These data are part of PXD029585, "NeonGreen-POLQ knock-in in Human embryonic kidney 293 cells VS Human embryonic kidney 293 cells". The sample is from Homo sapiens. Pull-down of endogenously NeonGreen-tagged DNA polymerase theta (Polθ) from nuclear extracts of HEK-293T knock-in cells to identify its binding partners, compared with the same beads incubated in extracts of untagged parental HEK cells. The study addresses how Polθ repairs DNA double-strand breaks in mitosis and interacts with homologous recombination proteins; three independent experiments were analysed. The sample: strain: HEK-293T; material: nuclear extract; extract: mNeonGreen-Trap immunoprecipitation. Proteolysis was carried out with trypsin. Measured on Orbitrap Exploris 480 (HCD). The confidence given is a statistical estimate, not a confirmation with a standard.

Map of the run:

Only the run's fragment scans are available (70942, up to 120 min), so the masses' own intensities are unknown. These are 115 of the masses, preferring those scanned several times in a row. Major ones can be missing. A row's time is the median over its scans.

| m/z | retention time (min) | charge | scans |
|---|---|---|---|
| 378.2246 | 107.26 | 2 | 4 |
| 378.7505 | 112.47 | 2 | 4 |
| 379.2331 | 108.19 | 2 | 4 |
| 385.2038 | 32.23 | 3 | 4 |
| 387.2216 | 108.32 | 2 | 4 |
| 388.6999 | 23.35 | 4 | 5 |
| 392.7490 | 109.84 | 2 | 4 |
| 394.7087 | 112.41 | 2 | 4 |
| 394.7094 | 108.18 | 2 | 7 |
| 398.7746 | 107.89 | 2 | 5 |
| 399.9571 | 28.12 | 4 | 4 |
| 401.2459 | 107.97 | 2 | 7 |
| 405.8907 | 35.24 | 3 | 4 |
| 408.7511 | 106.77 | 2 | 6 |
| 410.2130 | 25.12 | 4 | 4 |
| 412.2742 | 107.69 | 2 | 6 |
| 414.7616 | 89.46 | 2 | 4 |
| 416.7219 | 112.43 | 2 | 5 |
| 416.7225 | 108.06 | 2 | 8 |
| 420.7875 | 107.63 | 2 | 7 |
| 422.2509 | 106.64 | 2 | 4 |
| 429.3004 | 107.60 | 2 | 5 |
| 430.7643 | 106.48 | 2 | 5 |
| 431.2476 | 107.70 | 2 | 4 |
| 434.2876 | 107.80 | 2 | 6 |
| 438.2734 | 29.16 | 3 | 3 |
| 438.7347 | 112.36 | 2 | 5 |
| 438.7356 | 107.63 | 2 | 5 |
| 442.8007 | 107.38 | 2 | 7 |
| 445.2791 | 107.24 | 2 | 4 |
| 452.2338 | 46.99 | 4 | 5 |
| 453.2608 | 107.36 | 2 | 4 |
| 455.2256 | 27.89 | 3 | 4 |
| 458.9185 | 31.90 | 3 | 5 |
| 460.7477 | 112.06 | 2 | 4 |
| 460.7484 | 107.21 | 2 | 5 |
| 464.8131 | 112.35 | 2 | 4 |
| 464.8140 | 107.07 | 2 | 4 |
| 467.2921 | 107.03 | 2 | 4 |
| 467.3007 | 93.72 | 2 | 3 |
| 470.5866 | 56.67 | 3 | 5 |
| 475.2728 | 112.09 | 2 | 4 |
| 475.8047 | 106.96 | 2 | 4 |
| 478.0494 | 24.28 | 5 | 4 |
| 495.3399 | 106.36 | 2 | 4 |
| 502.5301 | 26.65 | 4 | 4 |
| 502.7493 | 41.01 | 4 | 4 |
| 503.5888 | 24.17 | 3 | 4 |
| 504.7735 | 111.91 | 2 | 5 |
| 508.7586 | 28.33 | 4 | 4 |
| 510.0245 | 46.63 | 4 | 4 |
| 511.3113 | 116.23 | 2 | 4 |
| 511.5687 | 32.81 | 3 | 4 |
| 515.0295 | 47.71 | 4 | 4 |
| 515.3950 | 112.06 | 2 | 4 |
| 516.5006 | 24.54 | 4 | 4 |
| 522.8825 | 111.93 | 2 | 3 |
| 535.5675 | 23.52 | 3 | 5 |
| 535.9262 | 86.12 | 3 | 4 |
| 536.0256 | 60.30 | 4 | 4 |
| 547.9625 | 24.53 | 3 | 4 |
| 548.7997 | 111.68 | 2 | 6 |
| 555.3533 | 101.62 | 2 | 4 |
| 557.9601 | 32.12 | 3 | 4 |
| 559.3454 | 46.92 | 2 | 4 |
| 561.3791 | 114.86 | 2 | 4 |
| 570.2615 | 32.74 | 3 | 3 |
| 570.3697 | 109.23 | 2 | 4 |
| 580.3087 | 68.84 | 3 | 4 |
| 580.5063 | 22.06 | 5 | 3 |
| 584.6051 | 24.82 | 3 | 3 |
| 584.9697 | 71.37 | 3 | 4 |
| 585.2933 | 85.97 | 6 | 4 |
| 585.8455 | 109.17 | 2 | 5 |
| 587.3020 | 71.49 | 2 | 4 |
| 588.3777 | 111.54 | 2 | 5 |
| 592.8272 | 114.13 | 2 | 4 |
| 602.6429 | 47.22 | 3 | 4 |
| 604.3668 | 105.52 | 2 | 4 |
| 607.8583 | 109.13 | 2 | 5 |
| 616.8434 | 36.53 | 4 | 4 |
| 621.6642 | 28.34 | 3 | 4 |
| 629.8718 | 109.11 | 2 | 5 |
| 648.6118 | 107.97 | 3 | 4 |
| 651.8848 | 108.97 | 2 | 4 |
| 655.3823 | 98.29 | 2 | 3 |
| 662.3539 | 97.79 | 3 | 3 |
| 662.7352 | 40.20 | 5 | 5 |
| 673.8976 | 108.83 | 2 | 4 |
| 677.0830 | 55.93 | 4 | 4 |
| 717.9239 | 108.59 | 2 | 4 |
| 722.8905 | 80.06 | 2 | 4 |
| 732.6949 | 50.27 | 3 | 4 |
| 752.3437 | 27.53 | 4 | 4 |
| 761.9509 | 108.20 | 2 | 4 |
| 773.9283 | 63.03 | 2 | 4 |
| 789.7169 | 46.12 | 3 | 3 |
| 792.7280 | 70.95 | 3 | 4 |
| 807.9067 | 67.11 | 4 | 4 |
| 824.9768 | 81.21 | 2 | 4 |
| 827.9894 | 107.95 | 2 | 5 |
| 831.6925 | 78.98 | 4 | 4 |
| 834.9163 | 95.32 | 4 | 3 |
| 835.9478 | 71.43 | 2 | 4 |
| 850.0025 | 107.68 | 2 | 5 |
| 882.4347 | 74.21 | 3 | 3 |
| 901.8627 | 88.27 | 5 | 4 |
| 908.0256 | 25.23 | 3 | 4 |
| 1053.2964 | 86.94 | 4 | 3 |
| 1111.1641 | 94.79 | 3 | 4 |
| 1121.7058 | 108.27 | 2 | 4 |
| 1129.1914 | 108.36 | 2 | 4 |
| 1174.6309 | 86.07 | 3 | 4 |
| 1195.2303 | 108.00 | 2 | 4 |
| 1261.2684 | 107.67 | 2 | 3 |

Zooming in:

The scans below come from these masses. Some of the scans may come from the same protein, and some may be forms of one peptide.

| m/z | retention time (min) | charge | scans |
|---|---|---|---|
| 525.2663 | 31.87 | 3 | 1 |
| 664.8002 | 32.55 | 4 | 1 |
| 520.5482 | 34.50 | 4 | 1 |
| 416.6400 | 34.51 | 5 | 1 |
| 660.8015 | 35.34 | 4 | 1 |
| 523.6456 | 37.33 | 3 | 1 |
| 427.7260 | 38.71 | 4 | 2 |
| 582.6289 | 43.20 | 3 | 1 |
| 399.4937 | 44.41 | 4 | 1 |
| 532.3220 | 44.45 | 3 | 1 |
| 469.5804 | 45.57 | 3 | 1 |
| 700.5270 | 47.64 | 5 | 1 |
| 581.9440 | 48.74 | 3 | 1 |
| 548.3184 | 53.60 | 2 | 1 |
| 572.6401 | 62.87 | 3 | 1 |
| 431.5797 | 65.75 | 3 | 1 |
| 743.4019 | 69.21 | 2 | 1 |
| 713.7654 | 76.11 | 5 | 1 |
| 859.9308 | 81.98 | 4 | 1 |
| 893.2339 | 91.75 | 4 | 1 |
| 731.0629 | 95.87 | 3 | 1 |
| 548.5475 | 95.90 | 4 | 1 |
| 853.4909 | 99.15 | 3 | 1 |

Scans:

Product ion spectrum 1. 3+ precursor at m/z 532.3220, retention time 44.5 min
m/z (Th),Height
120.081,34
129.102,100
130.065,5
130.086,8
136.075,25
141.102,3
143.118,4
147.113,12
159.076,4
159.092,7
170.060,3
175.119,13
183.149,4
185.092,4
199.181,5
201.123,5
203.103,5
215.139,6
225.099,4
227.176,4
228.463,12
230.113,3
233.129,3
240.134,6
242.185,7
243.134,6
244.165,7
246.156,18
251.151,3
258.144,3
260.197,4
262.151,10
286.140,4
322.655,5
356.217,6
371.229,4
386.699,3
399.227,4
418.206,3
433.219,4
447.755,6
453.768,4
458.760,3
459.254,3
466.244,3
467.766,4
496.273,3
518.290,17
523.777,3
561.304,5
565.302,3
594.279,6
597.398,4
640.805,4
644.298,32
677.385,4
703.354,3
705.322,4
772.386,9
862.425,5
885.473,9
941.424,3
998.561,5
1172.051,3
Putative peptide: IKEIILLKPEGDAR, very strong
Fragment annotation: y1 at 175.12, y2 at 246.16, y4 at 418.21, y6 at 644.30, y6^2+ at 322.66, y7 at 772.39, y7^2+ at 386.70, y8 at 885.47, y9 at 998.56, y12^2+ at 677.39, b2 at 242.19, b3 at 371.23, b5 at 597.40, internal-EII at 356.22

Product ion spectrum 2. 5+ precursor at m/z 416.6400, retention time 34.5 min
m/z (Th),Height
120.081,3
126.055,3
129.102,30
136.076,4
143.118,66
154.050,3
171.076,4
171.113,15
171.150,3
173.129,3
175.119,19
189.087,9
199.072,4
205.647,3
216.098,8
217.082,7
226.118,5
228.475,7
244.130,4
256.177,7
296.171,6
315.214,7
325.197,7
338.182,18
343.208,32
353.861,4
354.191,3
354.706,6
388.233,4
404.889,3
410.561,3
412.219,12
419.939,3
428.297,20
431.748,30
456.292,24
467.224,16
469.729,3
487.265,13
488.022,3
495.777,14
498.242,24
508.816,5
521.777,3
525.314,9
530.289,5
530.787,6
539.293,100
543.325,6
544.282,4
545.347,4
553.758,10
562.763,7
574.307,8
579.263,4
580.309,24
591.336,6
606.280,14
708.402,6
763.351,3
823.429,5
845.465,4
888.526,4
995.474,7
Putative peptide: LENHVNDIKKPFVIKER, strong
Fragment annotation: y1 at 175.12, y4 at 545.35, y7 at 888.53, y8^2+ at 508.82, y10^3+ at 419.94, imm(F) at 120.08
Likely also present: RVSISEGDDKIEYR/4 at m/z 417.47, with b2 at 256.18, y2 at 338.18, b3 at 343.21, b4 at 456.29, y3 at 467.22, b5 at 543.33, y4 at 580.31, y5 at 708.40, y6 at 823.43, y8 at 995.47

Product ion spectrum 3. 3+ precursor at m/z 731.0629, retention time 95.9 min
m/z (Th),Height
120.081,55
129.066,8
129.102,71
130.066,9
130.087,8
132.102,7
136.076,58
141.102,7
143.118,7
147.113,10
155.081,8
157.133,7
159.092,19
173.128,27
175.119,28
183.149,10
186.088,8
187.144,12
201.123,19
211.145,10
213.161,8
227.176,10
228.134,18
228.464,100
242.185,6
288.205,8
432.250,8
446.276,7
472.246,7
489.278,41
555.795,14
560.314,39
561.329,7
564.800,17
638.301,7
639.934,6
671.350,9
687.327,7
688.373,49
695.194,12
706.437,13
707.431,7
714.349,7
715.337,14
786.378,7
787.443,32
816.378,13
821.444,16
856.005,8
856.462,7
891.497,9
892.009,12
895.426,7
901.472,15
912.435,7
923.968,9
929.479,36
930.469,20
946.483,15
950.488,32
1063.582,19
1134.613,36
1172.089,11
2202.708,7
Putative peptide: VQRSEDTLKALEDFLASLR, very strong
Fragment annotation: y1 at 175.12, y2 at 288.21, y4 at 446.28, y6 at 706.44, y7 at 821.44, y8 at 950.49, y9 at 1063.58, y10 at 1134.61, b2 at 228.13, b6 at 715.34, b7 at 816.38, b8 at 929.48, b10^2+ at 564.80, y14-18^2+ at 787.44, b8-17 at 912.44, b10-18^2+ at 555.80, a8 at 901.47, imm(F) at 120.08

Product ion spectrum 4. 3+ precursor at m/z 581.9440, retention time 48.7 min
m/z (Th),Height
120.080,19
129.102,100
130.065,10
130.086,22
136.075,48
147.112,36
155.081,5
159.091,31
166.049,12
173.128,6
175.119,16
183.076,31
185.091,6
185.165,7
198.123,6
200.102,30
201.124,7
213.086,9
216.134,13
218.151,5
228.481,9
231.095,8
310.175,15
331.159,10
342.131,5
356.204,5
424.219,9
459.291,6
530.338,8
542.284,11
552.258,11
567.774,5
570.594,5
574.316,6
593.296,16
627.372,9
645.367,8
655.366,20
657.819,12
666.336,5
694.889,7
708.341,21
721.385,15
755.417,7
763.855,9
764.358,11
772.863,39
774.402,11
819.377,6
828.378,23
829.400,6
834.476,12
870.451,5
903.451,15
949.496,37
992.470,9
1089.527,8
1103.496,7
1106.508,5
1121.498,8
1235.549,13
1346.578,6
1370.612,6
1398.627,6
Putative peptide: AQETEAERYLENYK, very strong
Fragment annotation: y1 at 147.11, y2 at 310.18, y3 at 424.22, y6 at 829.40, y9^2+ at 593.30, y10^2+ at 657.82, y11^2+ at 708.34, y12^2+ at 772.86, b2 at 200.10, y1-18 at 129.10, y1-17 at 130.09, y12-18^2+ at 763.86, y13-17^2+ at 828.38, b2-17 at 183.08, imm(Y) at 136.08, y12-18^2+ isotope at 764.36
Likely also present: RQAWLWEEDKNLR/3 at m/z 581.97, with y1 at 175.12, b3 at 356.20, y4 at 530.34, b4 at 542.28, y5 at 645.37, b5 at 655.37, y7 at 903.45, y8 at 1089.53

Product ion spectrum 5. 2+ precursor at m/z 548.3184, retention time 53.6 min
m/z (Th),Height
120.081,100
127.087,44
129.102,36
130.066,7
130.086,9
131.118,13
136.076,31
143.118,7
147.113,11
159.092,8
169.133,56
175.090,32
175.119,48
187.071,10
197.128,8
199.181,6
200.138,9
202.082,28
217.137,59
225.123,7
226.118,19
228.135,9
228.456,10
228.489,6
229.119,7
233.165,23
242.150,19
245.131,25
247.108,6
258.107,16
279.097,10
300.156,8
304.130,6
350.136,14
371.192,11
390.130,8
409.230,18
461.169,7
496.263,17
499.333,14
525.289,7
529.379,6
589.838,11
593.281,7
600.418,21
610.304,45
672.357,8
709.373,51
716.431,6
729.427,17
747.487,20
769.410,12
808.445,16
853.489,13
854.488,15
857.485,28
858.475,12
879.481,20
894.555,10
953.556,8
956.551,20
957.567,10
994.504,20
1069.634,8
Putative peptide: SNFFAIIRK, very strong
Fragment annotation: y1 at 147.11, y4 at 529.38, y5 at 600.42, y6 at 747.49, y7 at 894.56, b2 at 202.08, y1-18 at 129.10, y1-17 at 130.09, imm(F) at 120.08
Likely also present: LMLQYDAVVNSPHR/3 at m/z 548.28, with y1 at 175.12, b2 at 245.13, y3 at 409.23, y4 at 496.26, y5 at 610.30, y6 at 709.37, y7 at 808.45, y8 at 879.48, y9 at 994.50

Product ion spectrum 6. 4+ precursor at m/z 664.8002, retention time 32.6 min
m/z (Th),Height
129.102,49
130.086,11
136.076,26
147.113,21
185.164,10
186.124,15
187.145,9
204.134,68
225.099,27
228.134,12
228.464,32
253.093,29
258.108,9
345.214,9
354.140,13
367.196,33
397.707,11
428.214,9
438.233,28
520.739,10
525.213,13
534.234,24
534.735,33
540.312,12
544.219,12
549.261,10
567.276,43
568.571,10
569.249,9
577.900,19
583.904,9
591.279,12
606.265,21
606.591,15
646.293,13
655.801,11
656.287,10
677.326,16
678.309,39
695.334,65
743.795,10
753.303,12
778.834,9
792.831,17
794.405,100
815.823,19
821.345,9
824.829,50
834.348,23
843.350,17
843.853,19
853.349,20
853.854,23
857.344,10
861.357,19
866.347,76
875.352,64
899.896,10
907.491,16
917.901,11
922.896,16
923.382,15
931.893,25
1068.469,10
Putative peptide: HDKDM[Oxidation]EEDRASSSSGTIVQEAYGK, strong
Fragment annotation: y1 at 147.11, y2 at 204.13, y3 at 367.20, y4 at 438.23, y5 at 567.28, y6 at 695.33, y7 at 794.41, y7^2+ at 397.71, y8 at 907.49, b2 at 253.09, b15^2+ at 824.83, b16^2+ at 875.35, b16^3+ at 583.90, b17^2+ at 931.89, y1-18 at 129.10, y1-17 at 130.09, y2-18 at 186.12, y5-18 at 549.26, y6-18 at 677.33, y6-17 at 678.31, b13-18^2+ at 743.80, b15-18^2+ at 815.82, b16-18^2+ at 866.35, b17-18^2+ at 922.90, b17-17^2+ at 923.38, a2 at 225.10, internal-VQ at 228.13, internal-QE at 258.11, internal-VQEA at 428.21, imm(Y) at 136.08

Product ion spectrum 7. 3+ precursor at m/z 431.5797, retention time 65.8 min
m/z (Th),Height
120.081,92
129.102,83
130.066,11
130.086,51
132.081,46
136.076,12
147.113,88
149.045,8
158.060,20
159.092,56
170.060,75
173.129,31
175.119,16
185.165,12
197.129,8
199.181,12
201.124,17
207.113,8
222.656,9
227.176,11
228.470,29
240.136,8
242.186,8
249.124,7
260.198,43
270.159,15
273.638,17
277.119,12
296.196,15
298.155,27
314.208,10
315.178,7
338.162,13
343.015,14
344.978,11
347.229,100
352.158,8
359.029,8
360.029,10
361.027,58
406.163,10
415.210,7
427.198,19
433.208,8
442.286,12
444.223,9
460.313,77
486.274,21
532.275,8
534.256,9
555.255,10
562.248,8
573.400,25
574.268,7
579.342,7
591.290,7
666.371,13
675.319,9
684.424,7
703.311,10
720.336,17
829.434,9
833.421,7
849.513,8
Putative peptide: WKEFEIISLK, very strong
Fragment annotation: y1 at 147.11, y2 at 260.20, y3 at 347.23, y4 at 460.31, y5 at 573.40, y7 at 849.51, b2 at 315.18, b3 at 444.22, b4 at 591.29, b5 at 720.34, b6 at 833.42, y1-18 at 129.10, y1-17 at 130.09, y2-18 at 242.19, y6-18 at 684.42, b2-17 at 298.16, b3-17 at 427.20, b4-17 at 574.27, b5-17 at 703.31, b5-17^2+ at 352.16, internal-IS-28 at 173.13, internal-II-28 at 199.18, internal-IS at 201.12, internal-II at 227.18, internal-EF-28 at 249.12, internal-EF at 277.12, internal-IIS-18 at 296.20, internal-IIS at 314.21, internal-EFE at 406.16, internal-KEFE at 534.26, imm(F) at 120.08, imm(W) at 159.09

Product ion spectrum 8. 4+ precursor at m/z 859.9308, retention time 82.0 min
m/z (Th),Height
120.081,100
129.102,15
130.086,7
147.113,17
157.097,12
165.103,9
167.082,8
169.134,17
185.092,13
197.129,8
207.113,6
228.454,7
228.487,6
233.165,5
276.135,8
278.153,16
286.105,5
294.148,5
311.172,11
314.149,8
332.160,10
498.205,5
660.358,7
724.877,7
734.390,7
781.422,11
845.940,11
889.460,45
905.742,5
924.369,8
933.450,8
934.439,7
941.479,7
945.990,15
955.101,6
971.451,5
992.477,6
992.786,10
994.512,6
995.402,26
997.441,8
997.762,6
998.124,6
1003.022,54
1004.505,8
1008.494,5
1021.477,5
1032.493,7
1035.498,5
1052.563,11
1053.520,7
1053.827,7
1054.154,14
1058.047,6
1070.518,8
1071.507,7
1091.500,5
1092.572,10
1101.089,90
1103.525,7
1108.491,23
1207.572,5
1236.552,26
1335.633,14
Putative peptide: SSEPEHQEALQPVNLSELESIVTERPQFSR, strong
Fragment annotation: y11^2+ at 660.36, y12^2+ at 724.88, y13^2+ at 781.42, y14^2+ at 845.94, y15^2+ at 889.46, y16^2+ at 945.99, y17^2+ at 1003.02, y18^2+ at 1052.56, y19^2+ at 1101.09, y19^3+ at 734.39, b8 at 924.37, b9 at 995.40, b9^2+ at 498.21, b10 at 1108.49, b11 at 1236.55, y17-17^2+ at 994.51, y19-17^2+ at 1092.57, b3-18 at 286.11, internal-PV-28 at 169.13, internal-PV at 197.13, internal-QF at 276.14, internal-PVN at 311.17, imm(F) at 120.08

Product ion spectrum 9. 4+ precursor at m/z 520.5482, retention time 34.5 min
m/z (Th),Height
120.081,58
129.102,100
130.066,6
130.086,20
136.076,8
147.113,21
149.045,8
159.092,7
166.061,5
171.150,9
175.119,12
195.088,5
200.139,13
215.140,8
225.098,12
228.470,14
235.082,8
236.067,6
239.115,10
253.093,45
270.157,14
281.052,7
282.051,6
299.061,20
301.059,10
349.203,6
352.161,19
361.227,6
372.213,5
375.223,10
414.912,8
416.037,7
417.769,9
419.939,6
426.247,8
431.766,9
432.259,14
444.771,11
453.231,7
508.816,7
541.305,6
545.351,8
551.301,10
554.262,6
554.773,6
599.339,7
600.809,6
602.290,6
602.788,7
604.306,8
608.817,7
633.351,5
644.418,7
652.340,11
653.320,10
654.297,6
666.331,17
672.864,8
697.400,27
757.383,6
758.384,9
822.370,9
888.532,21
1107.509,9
The same neutral mass as scan 2, at another charge and at about the same time. Shared peaks include scan 2's y1, y4, y7, y8^2+ and y10^3+.
Putative peptide: LENHVNDIKKPFVIKER, strong
Fragment annotation: y1 at 175.12, y3 at 432.26, y4 at 545.35, y5 at 644.42, y7 at 888.53, y7^2+ at 444.77, y8^2+ at 508.82, y10^3+ at 419.94, b7 at 822.37, a2 at 215.14, imm(F) at 120.08

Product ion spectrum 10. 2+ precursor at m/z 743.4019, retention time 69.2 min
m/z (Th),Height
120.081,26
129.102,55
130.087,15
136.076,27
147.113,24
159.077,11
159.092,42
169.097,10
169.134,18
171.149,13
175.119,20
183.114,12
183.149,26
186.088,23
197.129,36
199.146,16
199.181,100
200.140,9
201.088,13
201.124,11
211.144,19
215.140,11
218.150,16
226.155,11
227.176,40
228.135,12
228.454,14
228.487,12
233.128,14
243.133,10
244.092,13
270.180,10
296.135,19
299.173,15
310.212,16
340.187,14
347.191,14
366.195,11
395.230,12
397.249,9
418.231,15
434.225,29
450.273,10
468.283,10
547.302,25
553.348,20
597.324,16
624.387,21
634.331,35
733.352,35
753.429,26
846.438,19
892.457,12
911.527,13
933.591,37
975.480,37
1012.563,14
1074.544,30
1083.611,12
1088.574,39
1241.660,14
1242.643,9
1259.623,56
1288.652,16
Putative peptide: LIGQVEIWEAEAK, very strong
Fragment annotation: y1 at 147.11, y2 at 218.15, y3 at 347.19, y4 at 418.23, y6 at 733.35, y7 at 846.44, y8 at 975.48, y9 at 1074.54, y11 at 1259.62, b2 at 227.18, y1-18 at 129.10, y1-17 at 130.09, y2-18 at 200.14, y2-17 at 201.12, b4-17 at 395.23, a2 at 199.18, internal-IGQ at 299.17, imm(W) at 159.09

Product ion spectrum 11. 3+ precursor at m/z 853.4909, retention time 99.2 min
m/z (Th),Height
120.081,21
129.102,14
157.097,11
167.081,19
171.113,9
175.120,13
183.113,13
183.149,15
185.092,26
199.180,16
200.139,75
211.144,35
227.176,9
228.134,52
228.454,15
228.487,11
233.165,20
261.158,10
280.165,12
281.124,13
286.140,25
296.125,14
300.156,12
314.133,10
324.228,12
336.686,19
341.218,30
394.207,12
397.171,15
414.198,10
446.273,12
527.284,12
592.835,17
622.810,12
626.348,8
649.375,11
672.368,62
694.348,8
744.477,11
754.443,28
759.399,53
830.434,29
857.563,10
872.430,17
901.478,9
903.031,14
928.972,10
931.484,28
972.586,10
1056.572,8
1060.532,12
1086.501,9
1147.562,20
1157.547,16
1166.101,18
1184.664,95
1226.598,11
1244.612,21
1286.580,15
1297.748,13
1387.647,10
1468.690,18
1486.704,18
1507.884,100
Putative peptide: NLLGELNPSIPLLPDDILSQIRK, strong
Fragment annotation: y6 at 744.48, y7 at 857.56, y8 at 972.59, y10 at 1184.66, y10^2+ at 592.84, y11 at 1297.75, y11^2+ at 649.38, y13 at 1507.88, y13^2+ at 754.44, y16^2+ at 903.03, b2 at 228.13, b3 at 341.22, b5 at 527.28, y1-18 at 129.10, a2 at 200.14, internal-LGE at 300.16, internal-IPL at 324.23, internal-GELN at 414.20
Likely also present: LFTSEEEHLAETVKEILSIPSETASPEASLR/4 at m/z 854.19, with y1 at 175.12, b2 at 261.16, y4 at 446.27, y6 at 672.37, y7 at 759.40, y8 at 830.43, y9 at 931.48, y10 at 1060.53, y11 at 1147.56, b10 at 1157.55, y12 at 1244.61, b12 at 1387.65, b13 at 1486.70

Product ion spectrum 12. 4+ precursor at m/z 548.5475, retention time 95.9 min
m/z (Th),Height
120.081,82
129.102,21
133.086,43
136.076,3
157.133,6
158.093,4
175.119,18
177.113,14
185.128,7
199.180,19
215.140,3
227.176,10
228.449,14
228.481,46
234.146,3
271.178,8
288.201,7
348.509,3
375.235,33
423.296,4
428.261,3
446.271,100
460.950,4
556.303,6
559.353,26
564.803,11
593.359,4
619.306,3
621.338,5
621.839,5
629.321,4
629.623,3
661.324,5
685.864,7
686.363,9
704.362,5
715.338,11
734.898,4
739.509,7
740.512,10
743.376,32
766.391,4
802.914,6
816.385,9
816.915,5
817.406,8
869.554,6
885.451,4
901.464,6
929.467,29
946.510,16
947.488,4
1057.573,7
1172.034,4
Same neutral mass as scan 3, at another charge and at about the same time. The peaks in common include that scan's b6, b7, b8, b10^2+, y1, y2 and y4.
Putative peptide: VQRSEDTLKALEDFLASLR, very strong
Fragment annotation: y1 at 175.12, y2 at 288.20, y3 at 375.24, y4 at 446.27, y5 at 559.35, b6 at 715.34, b7 at 816.39, b8 at 929.47, b9 at 1057.57, b10^2+ at 564.80, b11^2+ at 621.34, b12^2+ at 685.86, b13^2+ at 743.38, b14^2+ at 816.92, y1-17 at 158.09, y2-17 at 271.18, y4-18 at 428.26, internal-AL-28 at 157.13, internal-AL at 185.13, internal-TL at 215.14, imm(F) at 120.08, b11^2+ isotope at 621.84, b12^2+ isotope at 686.36

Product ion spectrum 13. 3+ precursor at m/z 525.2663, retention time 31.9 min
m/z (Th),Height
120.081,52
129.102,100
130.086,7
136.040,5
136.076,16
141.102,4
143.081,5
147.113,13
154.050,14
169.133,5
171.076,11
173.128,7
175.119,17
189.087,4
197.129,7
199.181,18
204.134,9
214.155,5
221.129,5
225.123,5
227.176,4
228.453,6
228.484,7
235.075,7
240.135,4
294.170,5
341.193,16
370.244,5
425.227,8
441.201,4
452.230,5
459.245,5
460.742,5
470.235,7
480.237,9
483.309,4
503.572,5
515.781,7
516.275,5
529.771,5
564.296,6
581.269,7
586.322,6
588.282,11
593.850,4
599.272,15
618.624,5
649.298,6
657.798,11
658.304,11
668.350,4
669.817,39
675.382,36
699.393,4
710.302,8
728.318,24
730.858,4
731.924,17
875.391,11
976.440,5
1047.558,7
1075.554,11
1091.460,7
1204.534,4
Putative peptide: IKQLDTFEEEHGK, very strong
Fragment annotation: y1 at 147.11, y2 at 204.13, y3 at 341.19, y4 at 470.24, y5 at 599.27, y6 at 728.32, y7 at 875.39, y8 at 976.44, y9 at 1091.46, y10 at 1204.53, y12^2+ at 730.86, b3 at 370.24, b6 at 699.39, y1-18 at 129.10, y1-17 at 130.09, y4-18 at 452.23, y5-18 at 581.27, y6-18 at 710.30, y11-18^2+ at 657.80, y11-17^2+ at 658.30, imm(F) at 120.08

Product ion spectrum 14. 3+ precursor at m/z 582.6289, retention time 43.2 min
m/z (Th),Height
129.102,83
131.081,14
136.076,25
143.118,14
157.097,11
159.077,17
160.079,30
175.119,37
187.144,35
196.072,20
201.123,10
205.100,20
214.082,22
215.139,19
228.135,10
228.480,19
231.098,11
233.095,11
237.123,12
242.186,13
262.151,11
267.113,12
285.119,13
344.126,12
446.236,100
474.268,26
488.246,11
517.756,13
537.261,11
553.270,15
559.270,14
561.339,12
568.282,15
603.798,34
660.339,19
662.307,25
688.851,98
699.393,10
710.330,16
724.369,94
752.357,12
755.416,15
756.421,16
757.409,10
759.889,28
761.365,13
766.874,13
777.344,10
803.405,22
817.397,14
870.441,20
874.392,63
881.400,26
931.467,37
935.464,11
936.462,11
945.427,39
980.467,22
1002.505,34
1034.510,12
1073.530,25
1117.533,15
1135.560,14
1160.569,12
Putative peptide: MTEVVLKAPDSSPESR, very strong
Fragment annotation: y1 at 175.12, y2 at 262.15, y4 at 488.25, y6 at 662.31, y7 at 777.34, y8 at 874.39, y9 at 945.43, y10 at 1073.53, y10^2+ at 537.26, b2 at 233.10, b3-18 at 344.13, a2 at 205.10

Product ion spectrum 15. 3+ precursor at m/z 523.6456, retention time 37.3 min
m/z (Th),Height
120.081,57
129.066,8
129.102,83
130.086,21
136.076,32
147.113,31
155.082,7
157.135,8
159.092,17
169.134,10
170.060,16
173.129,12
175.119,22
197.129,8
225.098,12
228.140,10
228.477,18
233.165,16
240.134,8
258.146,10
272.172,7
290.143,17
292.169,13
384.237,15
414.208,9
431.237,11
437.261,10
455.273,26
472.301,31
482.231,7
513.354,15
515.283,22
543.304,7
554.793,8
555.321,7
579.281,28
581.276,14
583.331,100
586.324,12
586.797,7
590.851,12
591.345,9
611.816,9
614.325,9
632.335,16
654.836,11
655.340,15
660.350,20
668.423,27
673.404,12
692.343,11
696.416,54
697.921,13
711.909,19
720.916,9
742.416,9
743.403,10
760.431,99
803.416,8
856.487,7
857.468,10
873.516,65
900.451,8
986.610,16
Putative peptide: RLNAQILSQRIEK, very strong
Fragment annotation: y1 at 147.11, y5 at 673.40, y6 at 760.43, y7 at 873.52, y7^2+ at 437.26, b3 at 384.24, b4 at 455.27, b4^2+ at 228.14, b5 at 583.33, b5^2+ at 292.17, b6 at 696.42, b10^2+ at 590.85, b12^2+ at 711.91, y1-18 at 129.10, y1-17 at 130.09, y2-18 at 258.15, y6-18 at 742.42, y6-17 at 743.40, y7-17 at 856.49, a6 at 668.42

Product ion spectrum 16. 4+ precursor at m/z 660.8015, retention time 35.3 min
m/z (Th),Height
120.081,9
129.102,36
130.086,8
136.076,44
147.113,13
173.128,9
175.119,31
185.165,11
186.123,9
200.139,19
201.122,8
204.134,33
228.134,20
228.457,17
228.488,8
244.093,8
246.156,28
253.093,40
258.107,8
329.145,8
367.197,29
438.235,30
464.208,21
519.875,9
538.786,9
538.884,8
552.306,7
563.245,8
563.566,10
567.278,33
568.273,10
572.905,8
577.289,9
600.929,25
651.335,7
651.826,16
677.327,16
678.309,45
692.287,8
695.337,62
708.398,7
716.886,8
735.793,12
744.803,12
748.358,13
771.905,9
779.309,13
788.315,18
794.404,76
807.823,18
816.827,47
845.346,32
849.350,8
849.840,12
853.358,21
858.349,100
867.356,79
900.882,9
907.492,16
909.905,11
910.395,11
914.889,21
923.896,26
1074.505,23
Relative to scan 6, the neutral mass is about 15.99 Da lighter. The peaks in common include scan 6's y1, y2, y3, y4, y5, y6, y7 and y8. Shifted by that mass, divided by the ion's charge: that scan's b15^2+ to 816.83, b16^2+ to 867.36, b17^2+ to 923.90.
Putative peptide: HDKDMEEDRASSSSGTIVQEAYGK, very strong
Fragment annotation: y1 at 147.11, y2 at 204.13, y3 at 367.20, y4 at 438.24, y5 at 567.28, y6 at 695.34, y7 at 794.40, y8 at 907.49, b2 at 253.09, b13^2+ at 744.80, b14^2+ at 788.32, b15^2+ at 816.83, b16^2+ at 867.36, b17^2+ at 923.90, y1-18 at 129.10, y1-17 at 130.09, y2-18 at 186.12, y6-18 at 677.33, y6-17 at 678.31, b12-18^2+ at 692.29, b13-18^2+ at 735.79, b14-18^2+ at 779.31, b15-18^2+ at 807.82, b16-18^2+ at 858.35, b17-18^2+ at 914.89, internal-VQ-28 at 200.14, internal-VQ at 228.13, internal-QE at 258.11, internal-QEA at 329.15, imm(Y) at 136.08

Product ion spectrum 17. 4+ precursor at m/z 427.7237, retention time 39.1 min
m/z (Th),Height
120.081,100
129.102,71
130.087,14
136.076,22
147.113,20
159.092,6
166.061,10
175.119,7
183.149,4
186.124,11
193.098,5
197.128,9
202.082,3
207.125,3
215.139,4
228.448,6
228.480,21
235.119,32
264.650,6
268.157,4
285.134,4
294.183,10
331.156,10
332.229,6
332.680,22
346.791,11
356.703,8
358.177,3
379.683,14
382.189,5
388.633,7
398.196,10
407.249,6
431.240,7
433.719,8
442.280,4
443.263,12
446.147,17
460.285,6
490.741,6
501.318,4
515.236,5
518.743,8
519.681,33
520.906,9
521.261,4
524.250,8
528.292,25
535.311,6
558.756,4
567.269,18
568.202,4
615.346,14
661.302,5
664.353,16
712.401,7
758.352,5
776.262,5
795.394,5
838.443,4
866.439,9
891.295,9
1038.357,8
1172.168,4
Putative peptide: RHLQEMANSLPHFK, very strong
Fragment annotation: y1 at 147.11, y2 at 294.18, y3 at 431.24, y4 at 528.29, y4^2+ at 264.65, b3 at 407.25, b4 at 535.31, b4^2+ at 268.16, b5 at 664.35, b5^2+ at 332.68, b6 at 795.39, b6^2+ at 398.20, b7 at 866.44, b7^2+ at 433.72, b8^2+ at 490.74, b13^3+ at 521.26, y1-18 at 129.10, y1-17 at 130.09, internal-PHF at 382.19, imm(F) at 120.08

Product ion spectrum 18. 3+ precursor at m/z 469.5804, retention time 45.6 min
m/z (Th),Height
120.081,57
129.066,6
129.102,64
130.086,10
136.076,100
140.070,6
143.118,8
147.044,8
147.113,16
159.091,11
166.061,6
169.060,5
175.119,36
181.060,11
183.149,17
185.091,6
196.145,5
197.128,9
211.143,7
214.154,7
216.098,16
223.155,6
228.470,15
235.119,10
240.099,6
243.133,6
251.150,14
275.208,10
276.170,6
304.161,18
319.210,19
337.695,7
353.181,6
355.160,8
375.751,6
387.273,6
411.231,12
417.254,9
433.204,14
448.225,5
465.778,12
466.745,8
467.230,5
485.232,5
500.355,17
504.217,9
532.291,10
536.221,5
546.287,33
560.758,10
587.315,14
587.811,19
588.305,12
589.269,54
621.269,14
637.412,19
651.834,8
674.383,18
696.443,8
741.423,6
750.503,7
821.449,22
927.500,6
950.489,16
Putative peptide: SQQLEFKLEER, very strong
Fragment annotation: y1 at 175.12, y2 at 304.16, y3 at 433.20, y4 at 546.29, y5 at 674.38, y5^2+ at 337.70, y6 at 821.45, y6^2+ at 411.23, y7 at 950.49, y8^2+ at 532.29, b2 at 216.10, y7-18^2+ at 466.75, y9-18^2+ at 587.32, y9-17^2+ at 587.81, y10-17^2+ at 651.83, imm(F) at 120.08

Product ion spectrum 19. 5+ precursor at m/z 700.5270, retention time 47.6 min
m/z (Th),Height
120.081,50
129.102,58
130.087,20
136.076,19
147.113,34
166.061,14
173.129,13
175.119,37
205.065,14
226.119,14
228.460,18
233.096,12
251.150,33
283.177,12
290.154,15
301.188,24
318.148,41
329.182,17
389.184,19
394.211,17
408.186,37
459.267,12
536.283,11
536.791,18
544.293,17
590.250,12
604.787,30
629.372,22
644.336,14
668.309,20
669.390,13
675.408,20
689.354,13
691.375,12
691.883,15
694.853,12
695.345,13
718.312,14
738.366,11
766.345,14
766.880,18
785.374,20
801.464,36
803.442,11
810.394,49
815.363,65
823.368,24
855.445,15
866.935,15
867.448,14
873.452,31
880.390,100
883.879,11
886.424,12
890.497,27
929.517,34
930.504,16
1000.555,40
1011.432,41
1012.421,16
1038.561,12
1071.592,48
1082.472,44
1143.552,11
Putative peptide: M[Oxidation]EHVQKCLT[Dehydrated]GESNCHALSGSTAELREDLDQAK, very weak; M[Oxidation]EHVQKCLTGES[Dehydrated]NCHALSGSTAELREDLDQAK, very weak; M[Oxidation]E[Dehydrated]HVQKCLTGESNCHALSGSTAELREDLDQAK, very weak; M[Oxidation]EHVQKCLTGE[Dehydrated]SNCHALSGSTAELREDLDQAK, very weak
Fragment annotation for the leading candidate: y1 at 147.11, y6 at 689.35, y9^2+ at 544.29, y11^2+ at 644.34, y12^2+ at 694.85, y13^2+ at 738.37, y14^2+ at 766.88, y15^2+ at 810.39, y16^2+ at 866.94, b16^2+ at 883.88, y1-18 at 129.10, y1-17 at 130.09, y3-17 at 329.18

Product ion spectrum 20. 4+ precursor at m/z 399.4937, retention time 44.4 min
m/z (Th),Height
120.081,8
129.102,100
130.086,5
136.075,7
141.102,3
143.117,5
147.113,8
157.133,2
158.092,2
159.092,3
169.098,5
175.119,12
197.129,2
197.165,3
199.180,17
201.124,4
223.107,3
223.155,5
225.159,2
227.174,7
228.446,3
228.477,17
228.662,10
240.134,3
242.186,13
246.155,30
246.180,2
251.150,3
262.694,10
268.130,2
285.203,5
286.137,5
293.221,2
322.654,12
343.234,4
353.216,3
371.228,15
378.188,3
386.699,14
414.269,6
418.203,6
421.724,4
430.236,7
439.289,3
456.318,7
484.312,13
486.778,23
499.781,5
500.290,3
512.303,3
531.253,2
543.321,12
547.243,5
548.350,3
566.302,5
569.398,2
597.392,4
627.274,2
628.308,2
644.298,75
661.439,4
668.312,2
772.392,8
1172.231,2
Same neutral mass as scan 1, at another charge and at about the same time. Shared peaks include that scan's b5, y1, y2, y4, y6, y6^2+, y7 and y7^2+.
Putative peptide: IKEIILLKPEGDAR, very strong
Fragment annotation: y1 at 175.12, y2 at 246.16, y4 at 418.20, y5 at 547.24, y6 at 644.30, y6^2+ at 322.65, y7 at 772.39, y7^2+ at 386.70, y9^2+ at 499.78, b2 at 242.19, b3 at 371.23, b4 at 484.31, b5 at 597.39, y1-17 at 158.09, y6-17 at 627.27, y7-17^2+ at 378.19, b2-17 at 225.16, b3-18 at 353.22, a3 at 343.23, a4 at 456.32, a5 at 569.40

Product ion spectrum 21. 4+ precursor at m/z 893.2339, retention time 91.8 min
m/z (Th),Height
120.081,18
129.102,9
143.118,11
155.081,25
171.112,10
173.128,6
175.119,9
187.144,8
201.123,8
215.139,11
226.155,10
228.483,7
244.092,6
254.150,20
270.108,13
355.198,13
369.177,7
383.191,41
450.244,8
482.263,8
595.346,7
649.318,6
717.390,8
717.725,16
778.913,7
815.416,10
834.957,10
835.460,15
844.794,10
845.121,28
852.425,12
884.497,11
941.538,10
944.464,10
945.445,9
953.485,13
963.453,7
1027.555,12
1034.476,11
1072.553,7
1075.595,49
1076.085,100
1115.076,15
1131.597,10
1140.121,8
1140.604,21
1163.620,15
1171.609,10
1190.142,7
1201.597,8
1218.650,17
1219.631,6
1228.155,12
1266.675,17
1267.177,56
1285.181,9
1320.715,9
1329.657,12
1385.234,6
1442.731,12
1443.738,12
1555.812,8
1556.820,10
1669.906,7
Putative peptide: AVESITSLEAIIIPYRVDVGNPEESLEMPLRK at M+1, weak
Fragment annotation: y12 at 1442.73, y19^2+ at 1115.08, y20^2+ at 1171.61, y21^2+ at 1228.16, b2 at 171.11, y1-18 at 129.10, y21-17^2+ at 1219.63, b4-18 at 369.18, b5-18 at 482.26, a2 at 143.12, y12 isotope at 1443.74

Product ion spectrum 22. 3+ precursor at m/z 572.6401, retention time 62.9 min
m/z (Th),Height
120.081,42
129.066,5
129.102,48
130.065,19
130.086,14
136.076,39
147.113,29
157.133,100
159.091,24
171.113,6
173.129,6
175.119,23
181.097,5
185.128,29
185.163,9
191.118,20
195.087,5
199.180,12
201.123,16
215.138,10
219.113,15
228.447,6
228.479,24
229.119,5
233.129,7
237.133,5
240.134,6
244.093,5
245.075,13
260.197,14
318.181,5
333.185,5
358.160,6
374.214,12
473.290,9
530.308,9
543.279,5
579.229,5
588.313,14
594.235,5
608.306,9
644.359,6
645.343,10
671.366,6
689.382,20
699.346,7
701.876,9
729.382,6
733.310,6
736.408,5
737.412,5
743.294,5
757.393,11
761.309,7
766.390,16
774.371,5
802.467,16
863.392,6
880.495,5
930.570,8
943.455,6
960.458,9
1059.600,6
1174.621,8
Putative peptide: ALEDIDEKISNEVLK, very strong
Fragment annotation: y1 at 147.11, y2 at 260.20, y6 at 689.38, y7 at 802.47, y8 at 930.57, y9 at 1059.60, y9^2+ at 530.31, y10 at 1174.62, y11^2+ at 644.36, y12^2+ at 701.88, y13^2+ at 766.39, b2 at 185.13, y1-18 at 129.10, y1-17 at 130.09, y6-18 at 671.37, y13-18^2+ at 757.39, a2 at 157.13, internal-LED at 358.16

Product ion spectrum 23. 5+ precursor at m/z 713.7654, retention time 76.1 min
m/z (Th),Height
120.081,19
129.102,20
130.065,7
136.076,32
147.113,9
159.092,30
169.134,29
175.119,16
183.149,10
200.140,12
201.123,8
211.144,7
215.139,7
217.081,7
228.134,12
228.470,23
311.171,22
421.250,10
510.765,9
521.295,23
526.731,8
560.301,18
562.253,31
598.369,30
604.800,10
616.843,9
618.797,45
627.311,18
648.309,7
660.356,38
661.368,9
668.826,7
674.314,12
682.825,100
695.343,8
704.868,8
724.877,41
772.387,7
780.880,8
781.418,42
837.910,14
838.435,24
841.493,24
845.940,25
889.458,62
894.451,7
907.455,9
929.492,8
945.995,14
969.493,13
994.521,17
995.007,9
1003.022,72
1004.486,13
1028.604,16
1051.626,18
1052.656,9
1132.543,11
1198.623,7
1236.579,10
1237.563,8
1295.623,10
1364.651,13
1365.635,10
Compared with scan 8, the neutral mass is about 128.10 Da heavier. Shared peaks include that scan's y11^2+, y12^2+, y13^2+, y14^2+, y15^2+, y16^2+ and y17^2+. Shifted by that mass, divided by the ion's charge: scan 8's b9^2+ to 562.25 (b10^2+ here), b10 to 1236.58 (b11 here), b11 to 1364.65 (b12 here).
Putative peptide: KSSEPEHQEALQPVNLSELESIVTERPQFSR, very strong
Fragment annotation: y1 at 175.12, y8^2+ at 510.77, y9^2+ at 560.30, y10^2+ at 616.84, y11^2+ at 660.36, y12^2+ at 724.88, y13^2+ at 781.42, y14^2+ at 845.94, y15^2+ at 889.46, y16^2+ at 946.00, y17^2+ at 1003.02, b9^2+ at 526.73, b10^2+ at 562.25, b11 at 1236.58, b11^2+ at 618.80, b12 at 1364.65, b12^2+ at 682.83, b14^2+ at 780.88, b15^2+ at 837.91, b16^2+ at 894.45, y17-17^2+ at 994.52, b12-17^2+ at 674.31, internal-NL-28 at 200.14, internal-LS at 201.12, internal-SE at 217.08, internal-NL at 228.13, internal-PVN at 311.17, imm(F) at 120.08

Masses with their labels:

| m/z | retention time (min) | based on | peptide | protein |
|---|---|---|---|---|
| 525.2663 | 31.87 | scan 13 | IKQLDTFEEEHGK | SYNE2 |
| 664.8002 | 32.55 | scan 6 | HDKDM[Oxidation]EEDRASSSSGTIVQEAYGK | SYNE2 |
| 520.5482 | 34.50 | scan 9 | LENHVNDIKKPFVIKER | SYNE2 |
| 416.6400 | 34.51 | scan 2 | LENHVNDIKKPFVIKER | SYNE2 |
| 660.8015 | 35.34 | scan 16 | HDKDMEEDRASSSSGTIVQEAYGK | SYNE2 |
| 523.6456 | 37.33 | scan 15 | RLNAQILSQRIEK | SYNE2 |
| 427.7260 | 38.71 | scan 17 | RHLQEMANSLPHFK | SYNE2 |
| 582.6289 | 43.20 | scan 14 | MTEVVLKAPDSSPESR | SYNE2 |
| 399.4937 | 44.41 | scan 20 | IKEIILLKPEGDAR | SYNE2 |
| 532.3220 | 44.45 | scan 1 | IKEIILLKPEGDAR | SYNE2 |
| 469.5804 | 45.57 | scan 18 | SQQLEFKLEER | SYNE2 |
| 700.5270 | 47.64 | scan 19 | M[Oxidation]EHVQKCLT[Dehydrated]GESNCHALSGSTAELREDLDQAK (only a guess) | SYNE2, if the peptide is right |
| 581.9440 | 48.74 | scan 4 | AQETEAERYLENYK | SYNE2 |
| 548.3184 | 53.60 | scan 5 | SNFFAIIRK | SYNE2 |
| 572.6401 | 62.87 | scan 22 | ALEDIDEKISNEVLK | SYNE2 |
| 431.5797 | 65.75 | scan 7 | WKEFEIISLK | SYNE2 |
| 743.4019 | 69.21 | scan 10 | LIGQVEIWEAEAK | SYNE2 |
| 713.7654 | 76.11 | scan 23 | KSSEPEHQEALQPVNLSELESIVTERPQFSR | SYNE2 |
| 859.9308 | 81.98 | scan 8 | SSEPEHQEALQPVNLSELESIVTERPQFSR | SYNE2 |
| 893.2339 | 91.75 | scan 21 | AVESITSLEAIIIPYRVDVGNPEESLEMPLRK at M+1 (uncertain) | SYNE2, if the peptide is right |
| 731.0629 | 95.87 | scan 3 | VQRSEDTLKALEDFLASLR | SYNE2 |
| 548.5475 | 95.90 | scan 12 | VQRSEDTLKALEDFLASLR | SYNE2 |
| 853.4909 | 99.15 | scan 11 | NLLGELNPSIPLLPDDILSQIRK | SYNE2 |

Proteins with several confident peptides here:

- Scans 1, 2, 3, 4, 5, 6, 7, 8, 9, 10, 11, 12, 13, 14, 15, 16, 17, 18, 20, 22 and 23: 17 peptides of Nesprin-2 (SYNE2, Q8WXH0). These scans cover residues 742-754, 1170-1196, 1315-1333, 1485-1498, 2083-2096, 2745-2767, 2826-2845, 3035-3047, 3065-3093, 3349-3362, 3667-3681, 4146-4169 and 4348-4378 of its 6885 residues. Scans 19 and 21 may belong here too.